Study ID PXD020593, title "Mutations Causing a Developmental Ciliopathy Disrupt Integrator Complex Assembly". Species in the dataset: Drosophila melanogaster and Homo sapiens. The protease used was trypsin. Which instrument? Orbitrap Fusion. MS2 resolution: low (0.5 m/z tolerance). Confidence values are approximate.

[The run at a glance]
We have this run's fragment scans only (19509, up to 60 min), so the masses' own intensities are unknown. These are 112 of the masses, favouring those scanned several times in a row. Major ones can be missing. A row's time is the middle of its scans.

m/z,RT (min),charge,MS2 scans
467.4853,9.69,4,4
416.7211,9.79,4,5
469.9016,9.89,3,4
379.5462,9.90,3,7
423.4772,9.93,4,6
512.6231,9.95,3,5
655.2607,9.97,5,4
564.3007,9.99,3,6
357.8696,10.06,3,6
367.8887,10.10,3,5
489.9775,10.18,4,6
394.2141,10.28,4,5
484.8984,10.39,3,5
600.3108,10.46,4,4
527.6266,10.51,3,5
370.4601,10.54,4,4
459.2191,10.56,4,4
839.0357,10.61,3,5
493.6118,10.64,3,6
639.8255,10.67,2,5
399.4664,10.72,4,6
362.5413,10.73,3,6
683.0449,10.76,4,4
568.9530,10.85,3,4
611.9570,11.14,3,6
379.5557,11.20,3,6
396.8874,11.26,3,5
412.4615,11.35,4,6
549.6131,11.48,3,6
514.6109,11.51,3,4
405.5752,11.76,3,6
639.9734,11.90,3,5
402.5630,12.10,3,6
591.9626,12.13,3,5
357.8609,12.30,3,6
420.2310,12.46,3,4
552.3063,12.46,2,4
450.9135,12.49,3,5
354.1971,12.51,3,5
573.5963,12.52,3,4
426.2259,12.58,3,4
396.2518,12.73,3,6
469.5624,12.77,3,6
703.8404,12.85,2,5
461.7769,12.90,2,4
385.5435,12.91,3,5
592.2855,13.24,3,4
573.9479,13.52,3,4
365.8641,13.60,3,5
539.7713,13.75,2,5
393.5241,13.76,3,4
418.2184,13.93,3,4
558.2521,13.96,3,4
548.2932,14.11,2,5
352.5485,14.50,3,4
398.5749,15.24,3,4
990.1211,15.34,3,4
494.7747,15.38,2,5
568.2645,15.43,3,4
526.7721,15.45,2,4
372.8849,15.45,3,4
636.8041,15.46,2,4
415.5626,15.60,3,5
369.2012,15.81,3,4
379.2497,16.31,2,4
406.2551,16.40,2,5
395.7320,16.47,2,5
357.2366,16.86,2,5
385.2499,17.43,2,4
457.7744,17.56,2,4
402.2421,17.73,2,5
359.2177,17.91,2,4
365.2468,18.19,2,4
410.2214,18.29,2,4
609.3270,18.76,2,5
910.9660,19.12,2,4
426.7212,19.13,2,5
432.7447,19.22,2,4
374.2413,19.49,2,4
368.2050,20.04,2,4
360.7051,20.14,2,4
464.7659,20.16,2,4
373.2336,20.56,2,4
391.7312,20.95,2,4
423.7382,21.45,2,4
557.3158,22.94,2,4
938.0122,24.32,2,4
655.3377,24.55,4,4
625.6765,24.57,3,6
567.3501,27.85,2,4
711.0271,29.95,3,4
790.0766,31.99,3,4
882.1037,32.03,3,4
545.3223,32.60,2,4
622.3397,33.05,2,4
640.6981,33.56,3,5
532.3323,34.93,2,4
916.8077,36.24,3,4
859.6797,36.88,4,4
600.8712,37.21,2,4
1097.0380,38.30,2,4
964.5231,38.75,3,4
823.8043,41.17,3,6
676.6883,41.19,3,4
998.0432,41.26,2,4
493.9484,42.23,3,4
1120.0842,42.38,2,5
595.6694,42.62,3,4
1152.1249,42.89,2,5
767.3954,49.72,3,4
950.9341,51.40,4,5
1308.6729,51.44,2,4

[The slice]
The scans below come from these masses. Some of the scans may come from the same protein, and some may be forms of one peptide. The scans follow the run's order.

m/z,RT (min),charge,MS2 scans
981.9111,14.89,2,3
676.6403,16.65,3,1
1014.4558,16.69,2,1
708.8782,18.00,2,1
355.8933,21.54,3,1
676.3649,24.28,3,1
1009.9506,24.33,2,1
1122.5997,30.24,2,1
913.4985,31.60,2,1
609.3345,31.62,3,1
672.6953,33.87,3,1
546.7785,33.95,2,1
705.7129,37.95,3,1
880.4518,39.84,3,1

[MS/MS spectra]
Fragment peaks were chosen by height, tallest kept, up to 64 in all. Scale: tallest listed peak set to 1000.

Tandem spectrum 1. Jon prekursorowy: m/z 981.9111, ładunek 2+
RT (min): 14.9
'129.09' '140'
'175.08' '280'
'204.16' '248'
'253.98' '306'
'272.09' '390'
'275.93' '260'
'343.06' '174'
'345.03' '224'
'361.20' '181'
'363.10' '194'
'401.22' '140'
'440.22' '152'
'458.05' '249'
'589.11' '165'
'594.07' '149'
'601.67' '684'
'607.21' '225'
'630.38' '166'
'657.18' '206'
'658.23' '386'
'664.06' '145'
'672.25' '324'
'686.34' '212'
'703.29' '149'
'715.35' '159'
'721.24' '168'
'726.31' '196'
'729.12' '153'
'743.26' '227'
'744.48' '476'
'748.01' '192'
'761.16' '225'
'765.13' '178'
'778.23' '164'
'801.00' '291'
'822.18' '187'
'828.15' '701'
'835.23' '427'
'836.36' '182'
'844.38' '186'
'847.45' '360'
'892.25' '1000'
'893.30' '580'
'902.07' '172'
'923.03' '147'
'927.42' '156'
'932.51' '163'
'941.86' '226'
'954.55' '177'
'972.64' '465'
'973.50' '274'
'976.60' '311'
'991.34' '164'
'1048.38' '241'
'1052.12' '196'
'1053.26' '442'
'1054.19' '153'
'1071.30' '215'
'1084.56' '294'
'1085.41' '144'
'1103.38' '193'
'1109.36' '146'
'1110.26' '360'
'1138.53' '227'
Ranking:
1) DC(+57.02)SLGGGGGPGGVGGGGGGGGGGM(+15.99)R (confidence 0.99)
Source protein: CCHC-type zinc finger nucleic acid binding protein (CNBP, Q8T8R1, Drosophila melanogaster)
Explained peaks: y(1) = 175.08; y(7) = 607.21; y(8) = 664.06; y(9) = 721.24; y(10) = 778.23; y(11) = 835.23; y(12) = 892.25; y(13) = 991.34; y(14) = 1048.38; y(16) 2+ = 601.67; y(17) 2+ = 630.38; y(21) 2+ = 744.48; y(22) 2+ = 801.00; y(23) 2+ = 844.38; b(2) = 275.93; b(3) = 363.10; b(9) = 761.16; b(13) = 1071.30; y(7)-H2O = 589.11; y(9)-H2O = 703.29; b(3)-H2O = 345.03; b(4)-H2O = 458.05; b(9)-H2O = 743.26; prec-H2O 2+ = 972.64; y(11) 13C = 836.36; y(12) 13C = 893.30

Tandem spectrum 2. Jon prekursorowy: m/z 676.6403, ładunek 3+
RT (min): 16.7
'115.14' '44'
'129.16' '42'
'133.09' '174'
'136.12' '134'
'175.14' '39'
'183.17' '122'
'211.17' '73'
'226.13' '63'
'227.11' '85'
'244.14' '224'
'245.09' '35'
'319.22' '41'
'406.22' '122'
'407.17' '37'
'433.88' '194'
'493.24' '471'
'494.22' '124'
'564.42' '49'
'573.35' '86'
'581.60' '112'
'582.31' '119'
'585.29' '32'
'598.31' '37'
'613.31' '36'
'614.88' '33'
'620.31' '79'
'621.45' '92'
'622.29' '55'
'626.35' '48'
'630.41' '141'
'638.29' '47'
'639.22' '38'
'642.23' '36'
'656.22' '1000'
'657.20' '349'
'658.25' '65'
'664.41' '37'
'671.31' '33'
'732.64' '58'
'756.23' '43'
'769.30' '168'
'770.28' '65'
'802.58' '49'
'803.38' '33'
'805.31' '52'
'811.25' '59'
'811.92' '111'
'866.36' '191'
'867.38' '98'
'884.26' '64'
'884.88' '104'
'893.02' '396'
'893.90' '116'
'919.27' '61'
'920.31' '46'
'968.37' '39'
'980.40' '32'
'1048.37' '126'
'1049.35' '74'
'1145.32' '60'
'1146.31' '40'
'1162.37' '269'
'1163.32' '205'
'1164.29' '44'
Ranking:
1) DQYGRPSEDNPLYSSSGR (confidence 0.99)
Source protein: RE70333p (cg1316, Q9VZE4, Drosophila melanogaster)
Explained peaks: y(1) = 175.14; y(3) = 319.22; y(4) = 406.22; y(5) = 493.24; y(6) = 656.22; y(7) = 769.30; y(8) = 866.36; y(8) 2+ = 433.88; y(9) = 980.40; y(15) 2+ = 811.25; y(16) 2+ = 893.02; b(2) = 244.14; b(5) = 620.31; b(9) = 1048.37; b(10) = 1162.37; b(10) 2+ = 581.60; b(11) 2+ = 630.41; b(11)-H2O 2+ = 621.45; imm(Y) = 136.12; y(5) 13C = 494.22; y(6) 13C = 657.20; y(7) 13C = 770.28; y(8) 13C = 867.38; b(9) 13C = 1049.35; b(10) 13C = 1163.32

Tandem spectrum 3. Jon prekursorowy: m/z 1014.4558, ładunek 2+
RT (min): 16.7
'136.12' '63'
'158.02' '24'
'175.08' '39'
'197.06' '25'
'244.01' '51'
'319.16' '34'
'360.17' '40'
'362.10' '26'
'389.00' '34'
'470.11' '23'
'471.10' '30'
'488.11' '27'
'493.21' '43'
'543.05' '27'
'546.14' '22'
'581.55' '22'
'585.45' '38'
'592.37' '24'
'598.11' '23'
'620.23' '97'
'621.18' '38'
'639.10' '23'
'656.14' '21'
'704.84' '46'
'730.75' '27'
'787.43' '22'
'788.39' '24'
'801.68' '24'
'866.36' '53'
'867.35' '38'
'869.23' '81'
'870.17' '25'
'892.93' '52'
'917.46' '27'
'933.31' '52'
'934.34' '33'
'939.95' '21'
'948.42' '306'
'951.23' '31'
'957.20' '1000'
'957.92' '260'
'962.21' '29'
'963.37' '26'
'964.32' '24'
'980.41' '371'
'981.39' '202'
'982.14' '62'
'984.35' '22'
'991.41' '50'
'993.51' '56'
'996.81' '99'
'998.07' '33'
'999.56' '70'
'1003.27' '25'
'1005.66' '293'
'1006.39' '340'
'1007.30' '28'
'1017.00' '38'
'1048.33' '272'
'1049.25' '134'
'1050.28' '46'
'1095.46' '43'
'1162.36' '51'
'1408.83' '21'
Same neutral mass as scan 2, in a different charge state and at about the same time. Recurring here: that scan's b(9), b(10), y(1), y(3), y(5), y(8), y(9) and y(16) 2+.
Ranking:
1) DQYGRPSEDNPLYSSSGR (confidence 0.99)
Source protein: RE70333p (cg1316, Q9VZE4, Drosophila melanogaster)
Explained peaks: y(1) = 175.08; y(3) = 319.16; y(5) = 493.21; y(8) = 866.36; y(9) = 980.41; y(10) = 1095.46; y(13) 2+ = 704.84; y(16) 2+ = 892.93; y(17) 2+ = 957.20; b(2) = 244.01; b(5) = 620.23; b(8) = 933.31; b(9) = 1048.33; b(10) = 1162.36; y(1)-NH3 = 158.02; prec-H2O 2+ = 1005.66; prec-NH3 2+ = 1006.39; imm(Y) = 136.12; b(5) 13C = 621.18; y(8) 13C = 867.35; b(8) 13C = 934.34; y(9) 13C = 981.39; b(9) 13C = 1049.25

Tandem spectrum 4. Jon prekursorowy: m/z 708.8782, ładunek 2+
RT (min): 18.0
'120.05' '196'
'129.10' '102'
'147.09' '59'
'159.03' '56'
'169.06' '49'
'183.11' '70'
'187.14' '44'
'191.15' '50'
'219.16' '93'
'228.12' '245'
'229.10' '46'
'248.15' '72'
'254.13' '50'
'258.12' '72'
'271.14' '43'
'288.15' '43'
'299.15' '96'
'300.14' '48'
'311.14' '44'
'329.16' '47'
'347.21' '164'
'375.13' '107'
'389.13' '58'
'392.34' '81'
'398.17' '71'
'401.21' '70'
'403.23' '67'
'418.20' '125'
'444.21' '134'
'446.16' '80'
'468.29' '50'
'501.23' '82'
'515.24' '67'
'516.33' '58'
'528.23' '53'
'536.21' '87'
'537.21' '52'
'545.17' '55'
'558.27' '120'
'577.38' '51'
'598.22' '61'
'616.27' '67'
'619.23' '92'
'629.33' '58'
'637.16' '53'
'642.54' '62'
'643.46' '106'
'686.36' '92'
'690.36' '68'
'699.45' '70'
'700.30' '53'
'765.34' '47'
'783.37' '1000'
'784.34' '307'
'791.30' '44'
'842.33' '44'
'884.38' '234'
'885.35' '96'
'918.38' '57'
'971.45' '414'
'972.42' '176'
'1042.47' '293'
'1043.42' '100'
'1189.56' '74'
Ranking:
1) AGVFASTPGAGGPVTK (confidence 0.99)
Source protein: IP02686p (Q29QG5, Drosophila melanogaster)
Explained peaks: y(1) = 147.09; y(2) = 248.15; y(3) = 347.21; y(4) = 444.21; y(5) = 501.23; y(6) = 558.27; y(7) = 629.33; y(8) = 686.36; y(9) = 783.37; y(9) 2+ = 392.34; y(10) = 884.38; y(11) = 971.45; y(12) = 1042.47; y(13) = 1189.56; b(3) = 228.12; b(4) = 375.13; b(5) = 446.16; y(3)-H2O = 329.16; y(9)-H2O = 765.34; b(6)-H2O = 515.24; b(7)-H2O = 616.27; a(5) = 418.20; b(2) or y(1)-H2O = 129.10; imm(F) = 120.05; y(9) 13C = 784.34; y(10) 13C = 885.35; y(11) 13C = 972.42; y(12) 13C = 1043.42

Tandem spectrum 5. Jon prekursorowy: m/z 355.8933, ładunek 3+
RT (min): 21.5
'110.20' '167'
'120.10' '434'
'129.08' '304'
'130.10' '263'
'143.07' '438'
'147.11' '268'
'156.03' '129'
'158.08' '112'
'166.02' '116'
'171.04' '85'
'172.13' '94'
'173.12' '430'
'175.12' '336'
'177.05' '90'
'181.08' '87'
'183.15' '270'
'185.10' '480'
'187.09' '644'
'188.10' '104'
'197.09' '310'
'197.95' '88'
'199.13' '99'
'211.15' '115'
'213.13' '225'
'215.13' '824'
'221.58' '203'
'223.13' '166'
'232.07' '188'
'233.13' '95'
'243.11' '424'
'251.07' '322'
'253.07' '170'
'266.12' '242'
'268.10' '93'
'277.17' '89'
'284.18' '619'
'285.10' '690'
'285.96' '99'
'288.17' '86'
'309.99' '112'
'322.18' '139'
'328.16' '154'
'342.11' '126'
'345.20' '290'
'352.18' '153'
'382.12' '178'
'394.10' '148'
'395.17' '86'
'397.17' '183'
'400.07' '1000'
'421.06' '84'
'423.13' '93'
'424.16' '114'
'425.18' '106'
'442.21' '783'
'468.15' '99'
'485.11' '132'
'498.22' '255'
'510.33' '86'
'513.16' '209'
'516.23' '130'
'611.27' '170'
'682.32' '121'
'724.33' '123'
Ranking:
1) VLELLTIHK (confidence 0.99)
Source protein: Surfeit locus protein 6 homolog (Surf6, Q9VDS6, Drosophila melanogaster)
Explained peaks: y(1) = 147.11; y(2) = 284.18; y(3) = 397.17; y(4) = 498.22; y(5) = 611.27; y(6) = 724.33; b(2) = 213.13; b(3) = 342.11; y(1)-H2O = 129.08; y(2)-H2O = 266.12; a(2) = 185.10; imm(H) = 110.20

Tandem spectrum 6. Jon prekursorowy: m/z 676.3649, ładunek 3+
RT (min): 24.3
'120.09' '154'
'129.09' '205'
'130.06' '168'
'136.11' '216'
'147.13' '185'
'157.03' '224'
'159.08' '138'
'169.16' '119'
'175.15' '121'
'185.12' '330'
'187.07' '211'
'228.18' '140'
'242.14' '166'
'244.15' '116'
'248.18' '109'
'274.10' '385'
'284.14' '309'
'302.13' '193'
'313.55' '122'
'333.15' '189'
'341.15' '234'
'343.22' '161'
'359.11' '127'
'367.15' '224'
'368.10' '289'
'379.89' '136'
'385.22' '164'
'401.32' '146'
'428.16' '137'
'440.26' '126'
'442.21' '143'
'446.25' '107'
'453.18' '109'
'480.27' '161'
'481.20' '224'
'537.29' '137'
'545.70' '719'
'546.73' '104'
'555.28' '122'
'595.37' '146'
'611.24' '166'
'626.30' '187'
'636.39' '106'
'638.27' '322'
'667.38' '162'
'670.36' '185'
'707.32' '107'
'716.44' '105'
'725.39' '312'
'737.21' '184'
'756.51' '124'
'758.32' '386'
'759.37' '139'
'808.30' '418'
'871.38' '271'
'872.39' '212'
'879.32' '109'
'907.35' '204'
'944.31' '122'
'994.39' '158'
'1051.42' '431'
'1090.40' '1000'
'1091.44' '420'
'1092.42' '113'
Ranking:
1) SPVTIQVLVPNSDKSEWK (confidence 0.99)
Source protein: Splicing factor 3A subunit 1 (Sf3a1, Q9VEP9, Drosophila melanogaster)
Explained peaks: y(1) = 147.13; y(2) = 333.15; y(7) = 879.32; y(7) 2+ = 440.26; y(9) = 1090.40; y(9) 2+ = 545.70; y(10) 2+ = 595.37; b(2) = 185.12; b(3) = 284.14; b(4) = 385.22; b(6) = 626.30; b(7) = 725.39; y(1)-H2O = 129.09; b(4)-H2O = 367.15; b(5)-H2O = 480.27; a(2) = 157.03; prec-H2O 3+ = 670.36; imm(W) = 159.08; y(9) 13C = 1091.44

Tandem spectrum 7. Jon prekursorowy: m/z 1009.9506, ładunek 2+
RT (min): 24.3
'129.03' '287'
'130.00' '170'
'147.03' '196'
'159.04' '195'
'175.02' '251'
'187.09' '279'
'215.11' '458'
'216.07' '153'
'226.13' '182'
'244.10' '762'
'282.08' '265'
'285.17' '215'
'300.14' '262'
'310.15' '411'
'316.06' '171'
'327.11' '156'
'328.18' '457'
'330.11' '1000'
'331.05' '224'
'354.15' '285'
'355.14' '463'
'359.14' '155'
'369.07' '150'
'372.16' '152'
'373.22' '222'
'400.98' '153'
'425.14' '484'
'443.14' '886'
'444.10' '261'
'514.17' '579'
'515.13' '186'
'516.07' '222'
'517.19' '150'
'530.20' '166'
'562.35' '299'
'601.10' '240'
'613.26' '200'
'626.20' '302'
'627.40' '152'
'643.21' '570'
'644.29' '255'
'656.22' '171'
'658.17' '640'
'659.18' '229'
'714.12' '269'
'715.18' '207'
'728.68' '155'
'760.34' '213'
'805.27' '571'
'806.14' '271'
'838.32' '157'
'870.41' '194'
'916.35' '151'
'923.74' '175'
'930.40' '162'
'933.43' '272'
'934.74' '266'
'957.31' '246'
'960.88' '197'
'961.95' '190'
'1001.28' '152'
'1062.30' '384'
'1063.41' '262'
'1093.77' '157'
Ranking:
1) (+42.01)-ATLDAEANEEQFGNDQPK (confidence 0.99)
Source protein: Splicing factor 3A subunit 1 (Sf3a1, Q9VEP9, Drosophila melanogaster)
Explained peaks: y(1) = 147.03; y(2) = 244.10; y(3) = 372.16; y(5) = 601.10; y(6) = 658.17; y(7) = 805.27; y(8) = 933.43; y(9) = 1062.30; b(2) = 215.11; b(3) = 328.18; b(4) = 443.14; b(5) = 514.17; b(6) = 643.21; b(7) = 714.12; b(9) = 957.31; y(1)-H2O = 129.03; y(2)-H2O = 226.13; y(3)-H2O = 354.15; y(8)-NH3 = 916.35; b(3)-H2O = 310.15; b(4)-H2O = 425.14; a(2) = 187.09; a(3) = 300.14; b(4) 13C = 444.10; b(5) 13C = 515.13; b(6) 13C = 644.29; y(6) 13C = 659.18; y(7) 13C = 806.14; y(9) 13C = 1063.41

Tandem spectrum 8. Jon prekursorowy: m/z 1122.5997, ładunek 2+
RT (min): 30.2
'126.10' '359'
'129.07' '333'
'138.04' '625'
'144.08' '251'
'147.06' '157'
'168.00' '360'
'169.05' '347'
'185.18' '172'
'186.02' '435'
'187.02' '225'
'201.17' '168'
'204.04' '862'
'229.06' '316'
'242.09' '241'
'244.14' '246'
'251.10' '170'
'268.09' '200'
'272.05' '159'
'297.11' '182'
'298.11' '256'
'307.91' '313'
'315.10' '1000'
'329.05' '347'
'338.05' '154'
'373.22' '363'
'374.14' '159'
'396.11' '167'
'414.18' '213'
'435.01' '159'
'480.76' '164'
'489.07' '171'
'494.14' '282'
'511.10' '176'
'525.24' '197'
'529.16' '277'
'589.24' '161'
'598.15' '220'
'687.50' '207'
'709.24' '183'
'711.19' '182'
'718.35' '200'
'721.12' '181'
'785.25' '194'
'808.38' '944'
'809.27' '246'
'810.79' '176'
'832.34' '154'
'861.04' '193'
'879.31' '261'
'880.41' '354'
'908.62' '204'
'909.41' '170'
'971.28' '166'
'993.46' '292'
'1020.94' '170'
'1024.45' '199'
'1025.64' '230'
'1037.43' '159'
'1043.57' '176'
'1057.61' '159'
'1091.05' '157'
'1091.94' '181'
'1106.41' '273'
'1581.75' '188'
Ranking:
1) LSAEQPTYFTLNAPPSLVPAK (confidence 0.99)
Source protein: LD10749p (Dmel\CG12659, Q9W3D4, Drosophila melanogaster)
Explained peaks: y(1) = 147.06; y(3) = 315.10; y(4) = 414.18; y(8) = 808.38; y(9) = 879.31; y(10) = 993.46; b(2) = 201.17; b(3) = 272.05; b(5) = 529.16; b(9) = 1037.43; y(1)-H2O = 129.07; y(3)-H2O = 297.11; y(3)-NH3 = 298.11; y(4)-H2O = 396.11; b(5)-H2O = 511.10; b(7)-H2O = 709.24; a(3) = 244.14; a(6) = 598.15; y(8) 13C = 809.27

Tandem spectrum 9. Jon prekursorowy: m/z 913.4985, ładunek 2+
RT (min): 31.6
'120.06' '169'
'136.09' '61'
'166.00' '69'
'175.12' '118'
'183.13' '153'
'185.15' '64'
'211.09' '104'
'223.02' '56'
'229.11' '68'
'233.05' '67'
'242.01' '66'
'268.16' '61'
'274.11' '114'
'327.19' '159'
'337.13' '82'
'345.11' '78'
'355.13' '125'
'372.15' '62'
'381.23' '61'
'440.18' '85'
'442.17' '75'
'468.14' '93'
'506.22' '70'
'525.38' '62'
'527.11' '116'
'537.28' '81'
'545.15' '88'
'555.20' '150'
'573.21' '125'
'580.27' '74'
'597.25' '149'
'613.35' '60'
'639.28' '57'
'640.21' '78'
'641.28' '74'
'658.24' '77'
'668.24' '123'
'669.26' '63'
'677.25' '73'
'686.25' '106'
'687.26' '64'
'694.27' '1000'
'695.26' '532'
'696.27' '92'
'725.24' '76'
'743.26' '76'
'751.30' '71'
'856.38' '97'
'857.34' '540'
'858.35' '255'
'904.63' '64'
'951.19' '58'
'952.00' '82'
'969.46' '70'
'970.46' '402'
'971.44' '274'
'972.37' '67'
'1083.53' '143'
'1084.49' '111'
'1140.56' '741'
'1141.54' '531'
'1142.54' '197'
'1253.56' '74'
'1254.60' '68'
Ranking:
1) SMSGPIIGIIYPPPEVR (confidence 0.99)
Source protein: Splicing factor 3A subunit 1 (Sf3a1, Q9VEP9, Drosophila melanogaster)
Explained peaks: y(1) = 175.12; y(2) = 274.11; y(5) = 597.25; y(6) = 694.27; y(7) = 857.34; y(8) = 970.46; y(9) = 1083.53; y(10) = 1140.56; y(11) = 1253.56; b(6) = 573.21; b(7) = 686.25; b(8) = 743.26; b(9) = 856.38; b(10) = 969.46; y(5)-NH3 = 580.27; y(6)-NH3 = 677.25; b(4)-H2O = 345.11; b(5)-H2O = 442.17; b(6)-H2O = 555.20; b(7)-H2O = 668.24; b(8)-H2O = 725.24; a(6) = 545.15; a(7) = 658.24; prec-H2O 2+ = 904.63; imm(Y) = 136.09; y(6) 13C = 695.26; y(7) 13C = 858.35; y(8) 13C = 971.44; y(9) 13C = 1084.49; y(10) 13C = 1141.54; y(11) 13C = 1254.60

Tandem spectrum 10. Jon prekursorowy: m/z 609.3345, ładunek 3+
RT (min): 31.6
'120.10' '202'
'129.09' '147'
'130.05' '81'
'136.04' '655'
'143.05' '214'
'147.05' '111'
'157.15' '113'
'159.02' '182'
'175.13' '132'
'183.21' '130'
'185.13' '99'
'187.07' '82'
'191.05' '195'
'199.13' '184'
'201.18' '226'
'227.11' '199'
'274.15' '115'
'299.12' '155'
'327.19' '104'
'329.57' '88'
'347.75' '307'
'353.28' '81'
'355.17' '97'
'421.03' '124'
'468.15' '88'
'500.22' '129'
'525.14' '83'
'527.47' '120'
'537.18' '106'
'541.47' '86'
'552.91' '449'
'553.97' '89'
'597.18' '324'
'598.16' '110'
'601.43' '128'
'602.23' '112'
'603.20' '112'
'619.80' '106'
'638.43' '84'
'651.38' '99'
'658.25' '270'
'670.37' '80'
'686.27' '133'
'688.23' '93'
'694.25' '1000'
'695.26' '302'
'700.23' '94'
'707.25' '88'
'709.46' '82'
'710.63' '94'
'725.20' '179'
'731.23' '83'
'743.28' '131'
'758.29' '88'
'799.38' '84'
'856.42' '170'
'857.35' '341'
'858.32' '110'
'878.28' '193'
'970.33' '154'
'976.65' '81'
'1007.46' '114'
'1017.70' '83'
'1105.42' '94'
The same neutral mass as scan 9, in a different charge state and at about the same time. Shared peaks include that scan's b(8), b(9), y(1), y(2), y(5), y(6), y(7) and y(8).
Ranking:
1) SMSGPIIGIIYPPPEVR (confidence 0.99)
Source protein: Splicing factor 3A subunit 1 (Sf3a1, Q9VEP9, Drosophila melanogaster)
Explained peaks: y(1) = 175.13; y(2) = 274.15; y(4) = 500.22; y(5) = 597.18; y(5) 2+ = 299.12; y(6) = 694.25; y(6) 2+ = 347.75; y(7) = 857.35; y(8) = 970.33; b(7) = 686.27; b(8) = 743.28; b(9) = 856.42; a(2) = 191.05; imm(Y) = 136.04; y(5) 13C = 598.16; y(6) 13C = 695.26; y(7) 13C = 858.32

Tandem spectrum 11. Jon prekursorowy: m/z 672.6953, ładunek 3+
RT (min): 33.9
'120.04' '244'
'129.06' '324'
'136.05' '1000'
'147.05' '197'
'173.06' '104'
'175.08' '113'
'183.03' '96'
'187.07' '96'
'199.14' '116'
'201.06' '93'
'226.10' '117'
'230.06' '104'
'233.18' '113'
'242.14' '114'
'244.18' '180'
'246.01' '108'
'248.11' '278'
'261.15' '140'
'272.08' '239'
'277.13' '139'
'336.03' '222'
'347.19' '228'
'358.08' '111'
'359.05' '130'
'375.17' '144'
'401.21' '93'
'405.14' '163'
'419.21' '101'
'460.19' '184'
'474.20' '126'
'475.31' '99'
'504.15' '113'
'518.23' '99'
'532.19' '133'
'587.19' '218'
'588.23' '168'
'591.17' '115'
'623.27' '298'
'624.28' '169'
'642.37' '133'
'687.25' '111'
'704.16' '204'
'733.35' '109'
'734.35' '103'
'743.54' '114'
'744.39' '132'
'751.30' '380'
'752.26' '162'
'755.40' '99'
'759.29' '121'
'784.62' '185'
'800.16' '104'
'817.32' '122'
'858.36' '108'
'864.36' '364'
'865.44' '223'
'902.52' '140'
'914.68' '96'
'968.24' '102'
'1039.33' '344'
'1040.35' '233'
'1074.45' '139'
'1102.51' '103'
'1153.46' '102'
Ranking:
1) DGYLFDKEAILQYIVTK (confidence 0.99)
Source protein: Nitric oxide synthase-interacting protein homolog (CG6179, Q9VWV8, Drosophila melanogaster)
Explained peaks: y(1) = 147.05; y(2) = 248.11; y(3) = 347.19; y(4) = 460.19; y(5) = 623.27; y(6) = 751.30; y(7) = 864.36; y(13) 2+ = 784.62; b(2) = 173.06; b(3) = 336.03; b(8) = 968.24; b(9) = 1039.33; y(1)-H2O = 129.06; y(2)-H2O = 230.06; y(6)-H2O = 733.35; imm(F) = 120.04; imm(Y) = 136.05; y(6) 13C = 752.26; y(7) 13C = 865.44; b(9) 13C = 1040.35

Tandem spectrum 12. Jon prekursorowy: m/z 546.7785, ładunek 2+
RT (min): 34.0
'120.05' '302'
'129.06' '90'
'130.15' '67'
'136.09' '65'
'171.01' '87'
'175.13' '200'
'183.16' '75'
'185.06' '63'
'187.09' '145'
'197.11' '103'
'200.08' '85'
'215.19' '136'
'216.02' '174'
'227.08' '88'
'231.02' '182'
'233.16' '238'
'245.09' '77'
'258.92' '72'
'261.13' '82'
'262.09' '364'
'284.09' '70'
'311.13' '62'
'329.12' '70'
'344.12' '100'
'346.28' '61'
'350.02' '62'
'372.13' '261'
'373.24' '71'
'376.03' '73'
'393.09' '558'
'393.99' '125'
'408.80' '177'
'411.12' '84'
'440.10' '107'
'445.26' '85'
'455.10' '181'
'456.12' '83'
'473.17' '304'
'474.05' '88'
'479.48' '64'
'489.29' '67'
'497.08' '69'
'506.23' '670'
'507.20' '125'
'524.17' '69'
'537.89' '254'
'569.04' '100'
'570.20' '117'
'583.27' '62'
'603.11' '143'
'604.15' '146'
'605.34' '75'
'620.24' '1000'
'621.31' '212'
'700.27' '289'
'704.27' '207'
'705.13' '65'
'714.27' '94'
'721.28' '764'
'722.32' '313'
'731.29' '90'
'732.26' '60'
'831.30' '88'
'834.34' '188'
Ranking:
1) (-17.03)-QFLTNLMSR (confidence 0.99)
Source protein: Splicing factor 3A subunit 1 (Sf3a1, Q9VEP9, Drosophila melanogaster)
Explained peaks: y(1) = 175.13; y(2) = 262.09; y(3) = 393.09; y(4) = 506.23; y(5) = 620.24; y(6) = 721.28; y(7) = 834.34; b(2) = 258.92; b(3) = 372.13; b(4) = 473.17; b(6) = 700.27; b(7) = 831.30; y(2)-NH3 = 245.09; y(3)-NH3 = 376.03; y(6)-NH3 = 704.27; b(4)-H2O = 455.10; b(5)-NH3 = 570.20; a(2) = 231.02; a(3) = 344.12; prec-H2O 2+ = 537.89; imm(F) = 120.05; b(3) 13C = 373.24; y(3) 13C = 393.99; b(4) 13C = 474.05; y(4) 13C = 507.20; y(5) 13C = 621.31; y(6)-NH3 13C = 705.13; y(6) 13C = 722.32

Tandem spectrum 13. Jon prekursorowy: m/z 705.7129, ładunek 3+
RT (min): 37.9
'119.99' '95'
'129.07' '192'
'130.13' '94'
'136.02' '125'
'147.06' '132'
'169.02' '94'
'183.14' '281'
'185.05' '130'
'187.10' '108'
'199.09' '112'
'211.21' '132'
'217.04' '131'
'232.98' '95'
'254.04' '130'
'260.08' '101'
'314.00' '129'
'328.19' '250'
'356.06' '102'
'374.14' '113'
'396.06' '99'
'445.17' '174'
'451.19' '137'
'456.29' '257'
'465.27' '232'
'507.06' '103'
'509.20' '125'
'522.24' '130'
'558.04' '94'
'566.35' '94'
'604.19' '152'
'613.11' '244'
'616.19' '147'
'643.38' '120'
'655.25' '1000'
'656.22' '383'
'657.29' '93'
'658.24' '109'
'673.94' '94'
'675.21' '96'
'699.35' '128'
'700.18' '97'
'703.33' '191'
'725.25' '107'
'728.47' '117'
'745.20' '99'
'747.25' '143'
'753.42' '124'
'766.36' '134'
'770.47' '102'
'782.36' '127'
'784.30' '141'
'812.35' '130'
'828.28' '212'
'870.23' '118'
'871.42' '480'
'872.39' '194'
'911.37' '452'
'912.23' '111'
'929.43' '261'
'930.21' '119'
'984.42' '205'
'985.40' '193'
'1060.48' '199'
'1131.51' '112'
Ranking:
1) LN(+0.98)GQMIAVTMALSEPIANLK (confidence 0.55)
2) LNGQ(+0.98)MIAVTMALSEPIANLK (confidence 0.05)
The peaks do not settle the modification site.
Source protein: Splicing factor 3A subunit 1 (Sf3a1, Q9VEP9, Drosophila melanogaster), if the peptide is right
Explained peaks for the first candidate: y(1) = 147.06; y(2) = 260.08; y(3) = 374.14; y(4) = 445.17; y(6) = 655.25; y(6) 2+ = 328.19; y(7) = 784.30; y(8) = 871.42; y(9) = 984.42; b(6) = 658.24; b(8) = 828.28; b(9) = 929.43; b(10) = 1060.48; b(11) = 1131.51; b(11) 2+ = 566.35; y(7)-H2O = 766.36; b(4)-H2O = 396.06; b(9)-H2O = 911.37; y(6) 13C = 656.22; y(8) 13C = 872.39; b(9)-H2O 13C = 912.23

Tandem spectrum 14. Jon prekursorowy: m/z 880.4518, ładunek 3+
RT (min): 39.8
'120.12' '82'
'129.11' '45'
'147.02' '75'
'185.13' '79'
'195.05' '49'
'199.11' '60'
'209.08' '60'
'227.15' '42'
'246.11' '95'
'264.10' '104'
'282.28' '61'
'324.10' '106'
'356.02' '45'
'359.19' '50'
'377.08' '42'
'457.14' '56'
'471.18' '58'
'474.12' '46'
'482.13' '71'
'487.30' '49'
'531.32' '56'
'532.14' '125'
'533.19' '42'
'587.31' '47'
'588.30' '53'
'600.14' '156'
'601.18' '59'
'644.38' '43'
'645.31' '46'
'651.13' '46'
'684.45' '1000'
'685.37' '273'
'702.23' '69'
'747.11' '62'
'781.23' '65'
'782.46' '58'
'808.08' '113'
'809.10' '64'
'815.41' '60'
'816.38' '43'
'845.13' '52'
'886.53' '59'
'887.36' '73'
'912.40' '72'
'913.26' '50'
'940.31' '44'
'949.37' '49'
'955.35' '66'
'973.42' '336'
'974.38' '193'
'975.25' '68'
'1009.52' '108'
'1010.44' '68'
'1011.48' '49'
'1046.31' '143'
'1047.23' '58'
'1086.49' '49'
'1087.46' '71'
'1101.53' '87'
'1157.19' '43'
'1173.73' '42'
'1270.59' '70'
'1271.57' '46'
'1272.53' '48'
Ranking:
1) EPPPEFEFIADPPSISALDLDIVK (confidence 0.99)
Source protein: Splicing factor 3A subunit 1 (Sf3a1, Q9VEP9, Drosophila melanogaster)
Explained peaks: y(1) = 147.02; y(2) = 246.11; y(3) = 359.19; y(4) = 474.12; y(5) = 587.31; y(6) = 702.23; y(7) = 815.41; y(8) = 886.53; y(11) = 1173.73; y(12) = 1270.59; y(13) 2+ = 684.45; b(2) = 227.15; b(3) = 324.10; b(11) = 1272.53; y(1)-H2O = 129.11; b(2)-H2O = 209.08; b(5)-H2O = 532.14; b(7)-H2O = 808.08; a(2) = 199.11; y(9) or b(8) = 973.42; y(20)-NH3 2+ or y(20)-H2O 2+ = 1101.53; imm(F) = 120.12; b(5)-H2O 13C = 533.19; b(7)-H2O 13C = 809.10; y(12) 13C = 1271.57

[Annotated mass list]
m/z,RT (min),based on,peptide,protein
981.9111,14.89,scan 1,DC(+57.02)SLGGGGGPGGVGGGGGGGGGGM(+15.99)R,CNBP
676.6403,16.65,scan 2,DQYGRPSEDNPLYSSSGR,RE70333p (Q9VZE4)
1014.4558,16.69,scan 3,DQYGRPSEDNPLYSSSGR,RE70333p (Q9VZE4)
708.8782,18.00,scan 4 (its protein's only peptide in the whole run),AGVFASTPGAGGPVTK,IP02686p (Q29QG5) (rests on one peptide)
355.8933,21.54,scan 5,VLELLTIHK,Surf6
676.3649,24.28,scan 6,SPVTIQVLVPNSDKSEWK,Sf3a1
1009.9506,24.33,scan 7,(+42.01)-ATLDAEANEEQFGNDQPK,Sf3a1
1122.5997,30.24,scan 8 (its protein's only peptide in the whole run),LSAEQPTYFTLNAPPSLVPAK,LD10749p (Q9W3D4) (rests on one peptide)
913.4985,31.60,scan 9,SMSGPIIGIIYPPPEVR,Sf3a1
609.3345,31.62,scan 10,SMSGPIIGIIYPPPEVR,Sf3a1
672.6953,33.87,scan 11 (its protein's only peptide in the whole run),DGYLFDKEAILQYIVTK,CG6179 (rests on one peptide)
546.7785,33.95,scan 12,(-17.03)-QFLTNLMSR,Sf3a1
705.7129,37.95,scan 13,LN(+0.98)GQMIAVTMALSEPIANLK (uncertain),"Sf3a1, if the peptide is right"
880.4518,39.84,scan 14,EPPPEFEFIADPPSISALDLDIVK,Sf3a1

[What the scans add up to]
- Scans 6, 7, 9, 10, 12 and 14: 5 peptides of Splicing factor 3A subunit 1 (Sf3a1, Q9VEP9, Drosophila melanogaster). These scans cover residues 2-36, 130-153, 165-173 and 695-712 of its 784 residues. Scan 13 may belong here too.